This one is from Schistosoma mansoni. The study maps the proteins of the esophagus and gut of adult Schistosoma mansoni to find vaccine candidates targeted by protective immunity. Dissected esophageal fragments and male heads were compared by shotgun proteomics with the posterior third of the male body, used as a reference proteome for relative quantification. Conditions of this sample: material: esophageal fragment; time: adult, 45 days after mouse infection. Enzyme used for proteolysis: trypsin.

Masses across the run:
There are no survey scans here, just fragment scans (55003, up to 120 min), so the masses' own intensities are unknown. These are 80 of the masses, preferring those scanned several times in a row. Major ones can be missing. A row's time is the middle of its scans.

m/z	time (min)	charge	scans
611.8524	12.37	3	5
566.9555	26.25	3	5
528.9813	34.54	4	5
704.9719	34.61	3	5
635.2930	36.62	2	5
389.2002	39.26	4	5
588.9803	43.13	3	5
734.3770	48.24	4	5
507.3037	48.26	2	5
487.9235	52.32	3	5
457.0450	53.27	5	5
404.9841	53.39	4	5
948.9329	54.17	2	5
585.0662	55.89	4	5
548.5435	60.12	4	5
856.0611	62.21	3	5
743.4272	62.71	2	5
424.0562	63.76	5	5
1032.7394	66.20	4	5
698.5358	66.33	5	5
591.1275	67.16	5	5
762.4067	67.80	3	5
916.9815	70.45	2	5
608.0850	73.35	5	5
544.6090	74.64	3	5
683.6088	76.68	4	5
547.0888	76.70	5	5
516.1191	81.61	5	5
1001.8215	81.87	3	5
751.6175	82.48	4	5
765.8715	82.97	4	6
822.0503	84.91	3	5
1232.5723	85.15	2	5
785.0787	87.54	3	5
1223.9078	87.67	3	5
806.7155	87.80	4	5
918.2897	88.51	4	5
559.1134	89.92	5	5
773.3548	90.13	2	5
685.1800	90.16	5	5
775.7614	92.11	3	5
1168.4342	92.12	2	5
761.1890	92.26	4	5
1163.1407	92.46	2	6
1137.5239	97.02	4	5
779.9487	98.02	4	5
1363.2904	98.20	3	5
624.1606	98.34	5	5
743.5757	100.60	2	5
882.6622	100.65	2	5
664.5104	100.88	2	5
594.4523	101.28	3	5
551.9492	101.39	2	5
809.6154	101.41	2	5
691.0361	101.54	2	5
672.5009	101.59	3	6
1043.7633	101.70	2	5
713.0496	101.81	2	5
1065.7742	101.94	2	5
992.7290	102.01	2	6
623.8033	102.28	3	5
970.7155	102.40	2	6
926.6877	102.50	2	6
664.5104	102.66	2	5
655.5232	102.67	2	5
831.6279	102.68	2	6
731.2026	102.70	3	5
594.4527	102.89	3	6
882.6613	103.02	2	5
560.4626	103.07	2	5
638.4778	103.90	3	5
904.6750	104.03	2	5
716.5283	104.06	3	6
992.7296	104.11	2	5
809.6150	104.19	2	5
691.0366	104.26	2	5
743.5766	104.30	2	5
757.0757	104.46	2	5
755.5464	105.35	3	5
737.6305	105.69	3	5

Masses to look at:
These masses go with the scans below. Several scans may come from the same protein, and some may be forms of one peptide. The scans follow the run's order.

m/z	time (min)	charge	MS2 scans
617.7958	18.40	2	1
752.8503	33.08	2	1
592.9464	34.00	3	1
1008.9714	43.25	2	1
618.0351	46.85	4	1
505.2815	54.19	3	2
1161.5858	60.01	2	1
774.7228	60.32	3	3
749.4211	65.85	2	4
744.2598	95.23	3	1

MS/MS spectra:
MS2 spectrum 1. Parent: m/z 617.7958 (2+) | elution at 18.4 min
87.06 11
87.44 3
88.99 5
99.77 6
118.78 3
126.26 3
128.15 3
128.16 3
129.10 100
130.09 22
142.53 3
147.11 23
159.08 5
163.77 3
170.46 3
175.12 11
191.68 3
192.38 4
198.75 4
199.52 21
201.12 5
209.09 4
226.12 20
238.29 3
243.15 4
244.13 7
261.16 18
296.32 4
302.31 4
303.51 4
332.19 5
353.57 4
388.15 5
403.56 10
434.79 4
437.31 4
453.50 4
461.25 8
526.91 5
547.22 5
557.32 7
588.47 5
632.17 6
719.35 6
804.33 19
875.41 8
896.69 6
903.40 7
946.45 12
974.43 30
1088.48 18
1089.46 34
Sequences that fit:
- TGNDMREVANK | confident
From: Tegument antigen (A12, P14202)
Peak identities: N immonium 87.06 | y1-H2O 129.10 | y1-NH3 130.09 | y1 147.11 | b2 159.08 | y2-H2O 243.15 | y2-NH3 244.13 | y2 261.16 | y3 332.19 | b4 388.15 | b7 804.33 | a8 875.41 | b8 903.40 | a9 946.45 | b9 974.43 | b10 1088.48

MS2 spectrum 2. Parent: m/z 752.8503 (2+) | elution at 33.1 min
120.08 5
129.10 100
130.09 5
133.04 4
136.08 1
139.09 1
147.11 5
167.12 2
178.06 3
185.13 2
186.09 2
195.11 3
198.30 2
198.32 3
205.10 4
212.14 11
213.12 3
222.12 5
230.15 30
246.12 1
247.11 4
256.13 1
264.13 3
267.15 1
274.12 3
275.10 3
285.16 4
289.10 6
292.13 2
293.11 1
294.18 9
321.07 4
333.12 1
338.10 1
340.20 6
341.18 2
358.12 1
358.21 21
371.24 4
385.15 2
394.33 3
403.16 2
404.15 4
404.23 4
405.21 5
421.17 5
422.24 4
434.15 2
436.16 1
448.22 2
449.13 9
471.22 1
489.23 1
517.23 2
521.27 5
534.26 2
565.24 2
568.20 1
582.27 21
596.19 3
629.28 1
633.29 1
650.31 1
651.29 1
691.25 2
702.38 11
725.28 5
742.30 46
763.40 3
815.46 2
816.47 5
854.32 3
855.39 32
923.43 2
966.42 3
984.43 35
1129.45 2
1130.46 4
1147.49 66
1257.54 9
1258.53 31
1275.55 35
Sequences that fit:
- TKQYEIC[+57.0215]C[+57.0215]QFK | confident
From: Tegument antigen (A12, P14202)
Peak identities: F immonium 120.08 | y1-H2O 129.10 | y1-NH3 130.09 | C(cam) immonium 133.04 | Y immonium 136.08 | y1 147.11 | b2-H2O 212.14 | b2-NH3 213.12 | b2 230.15 | QY-CO internal 264.13 | IC[+57.0215] internal 274.12 | YE-H2O internal 275.10 | C[+57.0215]Q internal 289.10 | QY internal 292.13 | YE internal 293.11 | y2 294.18 | C[+57.0215]C[+57.0215] internal 321.07 | b3-H2O 340.20 | b3-NH3 341.18 | b3 358.21 | EIC[+57.0215]-H2O internal 385.15 | EIC[+57.0215] internal 403.16 | y3-H2O 404.23 | y3-NH3 405.21 | QYE internal 421.17 | y3 422.24 | IC[+57.0215]C[+57.0215] internal 434.15 | C[+57.0215]QF internal 436.16 | C[+57.0215]C[+57.0215]Q internal 449.13 | b4 521.27 | QYEI internal 534.26 | y4-NH3 565.24 | y4 582.27 | C[+57.0215]C[+57.0215]QF internal 596.19 | y9-H2O^2 629.28 | b5-NH3 633.29 | b5 650.31 | y5-NH3 725.28 | y5 742.30 | b6 763.40 | y6 855.39 | b7 923.43 | y7-H2O 966.42 | y7 984.43 | y8-NH3 1130.46 | y8 1147.49 | y9-H2O 1257.54 | y9-NH3 1258.53 | y9 1275.55

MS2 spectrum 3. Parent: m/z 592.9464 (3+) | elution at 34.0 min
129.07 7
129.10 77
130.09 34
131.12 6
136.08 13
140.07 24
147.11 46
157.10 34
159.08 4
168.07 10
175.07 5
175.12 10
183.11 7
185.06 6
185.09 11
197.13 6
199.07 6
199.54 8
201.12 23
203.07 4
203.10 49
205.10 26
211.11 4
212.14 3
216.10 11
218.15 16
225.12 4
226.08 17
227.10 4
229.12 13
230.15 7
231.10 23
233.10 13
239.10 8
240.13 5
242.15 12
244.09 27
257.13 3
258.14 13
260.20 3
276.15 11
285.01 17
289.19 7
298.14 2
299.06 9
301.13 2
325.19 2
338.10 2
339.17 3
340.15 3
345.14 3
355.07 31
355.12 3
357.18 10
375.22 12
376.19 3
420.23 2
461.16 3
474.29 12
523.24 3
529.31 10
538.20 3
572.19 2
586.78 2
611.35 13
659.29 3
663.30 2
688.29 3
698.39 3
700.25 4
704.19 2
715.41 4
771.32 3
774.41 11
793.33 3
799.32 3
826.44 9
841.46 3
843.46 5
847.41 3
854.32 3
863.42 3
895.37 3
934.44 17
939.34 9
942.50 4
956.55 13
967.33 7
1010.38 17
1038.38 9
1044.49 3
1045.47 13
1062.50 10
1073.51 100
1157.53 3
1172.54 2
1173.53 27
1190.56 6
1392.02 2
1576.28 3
Sequences that fit:
- TENELQQC[+57.0215]YHVVEK | confident
From: Saposin containing protein (G4LVS4)
Peak identities: y1-H2O 129.10 | y1-NH3 130.09 | Y immonium 136.08 | y1 147.11 | a2 203.10 | b2 231.10 | y2-H2O 258.14 | y2 276.15 | NEL-H2O internal 339.17 | b3 345.14 | NEL internal 357.18 | y3 375.22 | C[+57.0215]YH internal 461.16 | y4 474.29 | y8-NH3^2 523.24 | y9-H2O^2 586.78 | y5 611.35 | y6 774.41 | y7 934.44 | y8-H2O 1044.49 | y8-NH3 1045.47 | y8 1062.50 | y9-H2O 1172.54 | y9-NH3 1173.53 | y9 1190.56

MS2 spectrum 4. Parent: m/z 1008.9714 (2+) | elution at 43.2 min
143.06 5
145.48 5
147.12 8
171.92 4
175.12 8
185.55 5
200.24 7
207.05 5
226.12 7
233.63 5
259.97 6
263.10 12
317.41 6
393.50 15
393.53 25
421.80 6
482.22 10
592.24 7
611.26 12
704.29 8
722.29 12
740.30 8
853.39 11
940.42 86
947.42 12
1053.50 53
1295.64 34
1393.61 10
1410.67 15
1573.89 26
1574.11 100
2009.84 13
Sequences that fit:
- FDTDKDNKISIEEFC[+57.0215]R | confident
From: Tegument antigen (A12, P14202)
Peak identities: y1 175.12 | b2 263.10 | y3 482.22 | y4 611.26 | b6-H2O 704.29 | b6 722.29 | y5 740.30 | y6 853.39 | y7 940.42 | b8-NH3 947.42 | y8 1053.50 | y10 1295.64 | y11 1410.67

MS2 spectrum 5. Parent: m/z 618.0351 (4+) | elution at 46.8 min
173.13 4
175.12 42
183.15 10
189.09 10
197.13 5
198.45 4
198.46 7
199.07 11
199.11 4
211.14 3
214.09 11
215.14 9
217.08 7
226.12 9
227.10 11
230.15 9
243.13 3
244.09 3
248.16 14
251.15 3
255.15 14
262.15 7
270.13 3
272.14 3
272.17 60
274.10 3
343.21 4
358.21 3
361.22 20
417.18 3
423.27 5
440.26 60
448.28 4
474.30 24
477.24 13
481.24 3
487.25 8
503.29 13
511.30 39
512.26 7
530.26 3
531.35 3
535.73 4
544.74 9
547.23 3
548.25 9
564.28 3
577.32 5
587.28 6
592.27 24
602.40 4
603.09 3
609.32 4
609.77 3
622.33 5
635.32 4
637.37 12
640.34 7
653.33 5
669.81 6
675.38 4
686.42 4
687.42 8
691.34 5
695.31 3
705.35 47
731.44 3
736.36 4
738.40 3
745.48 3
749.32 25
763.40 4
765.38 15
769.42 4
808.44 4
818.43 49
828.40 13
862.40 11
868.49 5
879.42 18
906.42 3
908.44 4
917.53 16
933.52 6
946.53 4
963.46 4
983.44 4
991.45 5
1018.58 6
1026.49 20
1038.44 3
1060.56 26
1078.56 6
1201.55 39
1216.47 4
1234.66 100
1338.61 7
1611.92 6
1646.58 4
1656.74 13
Relative to scan 2, this peptide measures about 964.43 Da heavier. Recurring here: that scan's b2, b3 and b6.
Sequences that fit:
- TKQYEIC[+57.0215]C[+57.0215]QFKEYVDNTSR | fairly confident
From: Tegument antigen (A12, P14202)
Peak identities: y1 175.12 | b2 230.15 | y2 262.15 | b3 358.21 | y4 477.24 | y5 592.27 | y6 691.34 | b6 763.40 | y8 983.44
Looks chimeric with: EIEKDKFPILDTGENPEAPAPR (4+, m/z 617.32): b2 243.13 | y2 272.17 | y3 343.21 | y4 440.26 | y5 511.30 | y6 640.34

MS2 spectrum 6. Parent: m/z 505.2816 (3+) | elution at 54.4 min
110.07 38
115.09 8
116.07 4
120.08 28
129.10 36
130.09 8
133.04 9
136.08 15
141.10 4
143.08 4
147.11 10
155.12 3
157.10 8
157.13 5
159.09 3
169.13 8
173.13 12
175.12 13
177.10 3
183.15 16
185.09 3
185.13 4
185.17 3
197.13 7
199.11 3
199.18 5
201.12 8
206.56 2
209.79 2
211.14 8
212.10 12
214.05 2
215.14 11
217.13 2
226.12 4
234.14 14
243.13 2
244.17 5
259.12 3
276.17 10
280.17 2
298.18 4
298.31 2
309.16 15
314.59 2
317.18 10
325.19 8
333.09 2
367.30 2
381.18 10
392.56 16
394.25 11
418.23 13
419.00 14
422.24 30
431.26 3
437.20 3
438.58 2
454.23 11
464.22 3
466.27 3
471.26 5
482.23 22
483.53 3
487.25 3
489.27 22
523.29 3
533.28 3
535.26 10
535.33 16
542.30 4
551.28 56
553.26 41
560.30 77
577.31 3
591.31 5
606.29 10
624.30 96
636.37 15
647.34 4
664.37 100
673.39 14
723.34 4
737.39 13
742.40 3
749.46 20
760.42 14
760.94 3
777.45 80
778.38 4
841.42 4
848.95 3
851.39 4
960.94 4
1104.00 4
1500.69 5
Sequences that fit:
- LPPNIEIIAATM[+15.9949]SK | confident
From: Tegument antigen (A12, P14202)
Peak identities: AA-CO internal 115.09 | y1-H2O 129.10 | y1-NH3 130.09 | AA internal 143.08 | y1 147.11 | IA-CO internal 157.13 | a2 183.15 | IA internal 185.13 | b2 211.14 | PN internal 212.10 | IE-CO internal 215.14 | y2 234.14 | IE internal 243.13 | PPN internal 309.16 | y3-CH4SO 317.18 | PNI internal 325.19 | y3 381.18 | a4 394.25 | y4-CH4SO 418.23 | b4 422.24 | PNIE internal 454.23 | y4-H2O 464.22 | y4 482.23 | y5-CH4SO 489.27 | y5-H2O 535.26 | b5 535.33 | PPNIE internal 551.28 | y5 553.26 | y6-CH4SO 560.30 | y6-H2O 606.29 | y6 624.30 | a6 636.37 | b6-NH3 647.34 | b6 664.37 | y7-CH4SO 673.39 | y7 737.39 | a7 749.46 | b7-NH3 760.42 | b7 777.45

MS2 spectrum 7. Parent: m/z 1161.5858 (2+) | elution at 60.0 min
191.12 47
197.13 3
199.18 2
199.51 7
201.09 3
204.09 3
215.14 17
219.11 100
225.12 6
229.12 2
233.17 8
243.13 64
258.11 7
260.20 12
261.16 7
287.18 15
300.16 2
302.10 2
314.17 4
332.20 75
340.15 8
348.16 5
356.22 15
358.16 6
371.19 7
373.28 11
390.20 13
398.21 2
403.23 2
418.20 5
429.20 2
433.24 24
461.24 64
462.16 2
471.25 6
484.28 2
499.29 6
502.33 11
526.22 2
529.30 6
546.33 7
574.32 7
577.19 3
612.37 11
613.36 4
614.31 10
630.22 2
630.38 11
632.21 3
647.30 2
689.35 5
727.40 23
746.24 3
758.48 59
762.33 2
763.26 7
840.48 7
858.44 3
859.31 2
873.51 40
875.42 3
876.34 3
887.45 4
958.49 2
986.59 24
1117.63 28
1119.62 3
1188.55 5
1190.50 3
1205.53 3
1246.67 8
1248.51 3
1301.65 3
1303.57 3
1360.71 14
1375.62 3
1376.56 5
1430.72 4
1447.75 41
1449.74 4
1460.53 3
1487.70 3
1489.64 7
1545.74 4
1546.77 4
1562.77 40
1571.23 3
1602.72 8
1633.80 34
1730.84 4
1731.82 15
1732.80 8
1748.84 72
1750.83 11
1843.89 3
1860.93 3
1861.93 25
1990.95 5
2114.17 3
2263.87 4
Sequences that fit:
- AFLEIDADSNEMIDKQELIK | confident
From: Tegument antigen (A12, P14202)
Peak identities: a2 191.12 | LE-CO internal 215.14 | b2 219.11 | LE-H2O internal 225.12 | ID internal 229.12 | FL-CO internal 233.17 | LE internal 243.13 | QE internal 258.11 | y2 260.20 | FL internal 261.16 | IDA internal 300.16 | DAD internal 302.10 | b3 332.20 | EID-H2O internal 340.15 | LEI internal 356.22 | EID internal 358.16 | QEL internal 371.19 | y3 373.28 | FLE internal 390.20 | EIDA internal 429.20 | a4 433.24 | b4 461.24 | SNEM internal 462.16 | LEID internal 471.25 | QELI internal 484.28 | KQEL internal 499.29 | y4 502.33 | a5 546.33 | b5 574.32 | y5-H2O 612.37 | y5-NH3 613.36 | y5 630.38 | b6 689.35 | y6 758.48 | y7 873.51 | b8 875.42 | y8 986.59 | y9 1117.63 | b11 1205.53 | y10 1246.67 | y11 1360.71 | y12-NH3 1430.72 | y12 1447.75 | y13-NH3 1545.74 | y13 1562.77 | y14 1633.80 | y15-H2O 1730.84 | y15-NH3 1731.82 | y15 1748.84 | y16-H2O 1843.89 | y16 1861.93 | y17 1990.95

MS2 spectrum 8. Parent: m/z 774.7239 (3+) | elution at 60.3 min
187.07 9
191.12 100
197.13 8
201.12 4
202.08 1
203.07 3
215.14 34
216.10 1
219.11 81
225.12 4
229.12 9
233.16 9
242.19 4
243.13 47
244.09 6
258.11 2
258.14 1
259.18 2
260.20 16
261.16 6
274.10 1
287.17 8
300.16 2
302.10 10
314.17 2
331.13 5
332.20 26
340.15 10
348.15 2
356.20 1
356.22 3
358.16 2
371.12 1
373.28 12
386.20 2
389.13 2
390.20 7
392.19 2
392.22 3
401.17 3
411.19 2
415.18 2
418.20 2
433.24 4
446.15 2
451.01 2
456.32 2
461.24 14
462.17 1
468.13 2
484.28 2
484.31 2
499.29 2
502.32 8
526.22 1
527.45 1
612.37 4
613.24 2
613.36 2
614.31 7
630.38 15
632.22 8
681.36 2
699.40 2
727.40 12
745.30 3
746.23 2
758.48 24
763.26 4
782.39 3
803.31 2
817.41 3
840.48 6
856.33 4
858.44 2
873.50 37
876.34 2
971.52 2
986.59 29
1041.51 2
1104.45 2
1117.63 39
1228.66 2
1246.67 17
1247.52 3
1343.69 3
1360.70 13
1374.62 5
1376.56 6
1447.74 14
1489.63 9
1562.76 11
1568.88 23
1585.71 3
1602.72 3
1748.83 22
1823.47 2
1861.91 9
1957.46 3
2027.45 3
The same neutral mass as scan 7, in a different charge state and at about the same time. Shared peaks include scan 7's y8, y9, y10, y11, y12, y13, y15 and y16.
Sequences that fit:
- AFLEIDADSNEMIDKQELIK | confident
From: Tegument antigen (A12, P14202)
Peak identities: DA internal 187.07 | a2 191.12 | ID-CO internal 201.12 | SN internal 202.08 | DS internal 203.07 | LE-CO internal 215.14 | NE-CO internal 216.10 | b2 219.11 | LE-H2O internal 225.12 | ID internal 229.12 | FL-CO internal 233.16 | y2-H2O 242.19 | LE internal 243.13 | NE internal 244.09 | QE internal 258.11 | y2 260.20 | FL internal 261.16 | ADS internal 274.10 | IDA internal 300.16 | DAD internal 302.10 | SNE internal 331.13 | b3 332.20 | EID-H2O internal 340.15 | LEI internal 356.22 | EID internal 358.16 | y3 373.28 | KQE internal 386.20 | DADS internal 389.13 | FLE internal 390.20 | IDAD internal 415.18 | a4 433.24 | DSNE internal 446.15 | b4 461.24 | SNEM internal 462.17 | QELI internal 484.28 | y4-H2O 484.31 | KQEL internal 499.29 | y4 502.32 | y5-H2O 612.37 | y5 630.38 | y6 758.48 | y14^2 817.41 | y7 873.50 | y8 986.59 | y9 1117.63 | y10-H2O 1228.66 | y10 1246.67 | y11-NH3 1343.69 | y11 1360.70 | y12 1447.74 | y13 1562.76 | y15 1748.83 | y16 1861.91

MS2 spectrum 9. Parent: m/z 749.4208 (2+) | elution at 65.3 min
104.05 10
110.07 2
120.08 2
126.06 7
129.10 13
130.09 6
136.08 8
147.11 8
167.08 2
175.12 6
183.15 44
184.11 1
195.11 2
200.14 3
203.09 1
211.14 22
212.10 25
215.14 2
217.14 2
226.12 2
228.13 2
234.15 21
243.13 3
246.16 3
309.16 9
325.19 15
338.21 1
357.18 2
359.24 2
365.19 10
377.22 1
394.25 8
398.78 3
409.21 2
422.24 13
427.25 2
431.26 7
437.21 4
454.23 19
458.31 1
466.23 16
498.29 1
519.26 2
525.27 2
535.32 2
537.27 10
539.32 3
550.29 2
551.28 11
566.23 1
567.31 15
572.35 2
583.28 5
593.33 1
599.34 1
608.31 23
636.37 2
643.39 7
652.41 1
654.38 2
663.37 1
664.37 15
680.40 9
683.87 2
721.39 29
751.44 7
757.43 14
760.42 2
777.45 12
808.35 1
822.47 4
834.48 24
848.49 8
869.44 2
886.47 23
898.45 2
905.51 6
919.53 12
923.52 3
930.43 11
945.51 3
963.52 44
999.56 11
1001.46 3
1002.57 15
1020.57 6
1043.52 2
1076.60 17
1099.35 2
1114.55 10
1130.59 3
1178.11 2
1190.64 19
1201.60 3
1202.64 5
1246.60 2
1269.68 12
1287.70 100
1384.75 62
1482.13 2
Compared with scan 6, the neutral mass is about 16.00 Da lighter. Recurring here: that scan's b2, b4, b5, b6, b7, y1 and y2. Shifted by that mass: that scan's y3 to 365.19, y4 to 466.23, y5 to 537.27, y6 to 608.31, y7 to 721.39.
Sequences that fit:
- LPPNIEIIAATMSK | confident
From: Tegument antigen (A12, P14202)
Peak identities: M immonium 104.05 | y1-H2O 129.10 | y1-NH3 130.09 | y1 147.11 | a2 183.15 | PN-CO internal 184.11 | PP internal 195.11 | NI-CO internal 200.14 | b2 211.14 | PN internal 212.10 | IE-CO internal 215.14 | NI internal 228.13 | y2 234.15 | IE internal 243.13 | PPN internal 309.16 | PNI internal 325.19 | NIE internal 357.18 | y3 365.19 | a4 394.25 | b4 422.24 | EIIA internal 427.25 | PNIE internal 454.23 | y4 466.23 | y5-H2O 519.26 | b5 535.32 | y5 537.27 | PPNIE internal 551.28 | PNIEI internal 567.31 | y6 608.31 | a6 636.37 | b6 664.37 | PNIEII internal 680.40 | y13-H2O^2 683.87 | y7 721.39 | b7-NH3 760.42 | b7 777.45 | y8 834.48 | y9-H2O 945.51 | y9 963.52 | y10 1076.60 | y11 1190.64 | y12-H2O 1269.68 | y12 1287.70 | y13 1384.75

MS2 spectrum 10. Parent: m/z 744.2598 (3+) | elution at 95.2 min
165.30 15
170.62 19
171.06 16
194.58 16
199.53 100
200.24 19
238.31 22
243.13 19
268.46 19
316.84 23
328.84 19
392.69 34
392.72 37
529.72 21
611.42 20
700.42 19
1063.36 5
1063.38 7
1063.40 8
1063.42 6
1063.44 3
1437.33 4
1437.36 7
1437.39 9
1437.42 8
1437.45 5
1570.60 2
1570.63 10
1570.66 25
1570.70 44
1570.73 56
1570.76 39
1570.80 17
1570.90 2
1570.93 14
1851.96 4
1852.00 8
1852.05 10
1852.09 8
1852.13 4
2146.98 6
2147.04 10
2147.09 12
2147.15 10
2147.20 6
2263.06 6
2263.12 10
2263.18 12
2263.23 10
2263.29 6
Sequences that fit: unassigned

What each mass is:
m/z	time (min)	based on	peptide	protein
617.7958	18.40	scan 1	TGNDMREVANK	A12
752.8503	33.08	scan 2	TKQYEIC[+57.0215]C[+57.0215]QFK	A12
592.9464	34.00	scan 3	TENELQQC[+57.0215]YHVVEK	Saposin containing protein (G4LVS4)
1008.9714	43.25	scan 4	FDTDKDNKISIEEFC[+57.0215]R	A12
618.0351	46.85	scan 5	TKQYEIC[+57.0215]C[+57.0215]QFKEYVDNTSR	A12
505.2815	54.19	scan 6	LPPNIEIIAATM[+15.9949]SK	A12
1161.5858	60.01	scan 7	AFLEIDADSNEMIDKQELIK	A12
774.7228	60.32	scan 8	AFLEIDADSNEMIDKQELIK	A12
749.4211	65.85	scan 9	LPPNIEIIAATMSK	A12
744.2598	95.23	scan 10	unknown	-

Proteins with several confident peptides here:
- Scans 1, 2, 4, 5, 6, 7, 8 and 9: 6 peptides of Tegument antigen (A12, P14202). These scans cover residues 16-35, 54-69 and 96-139 of its 190 residues.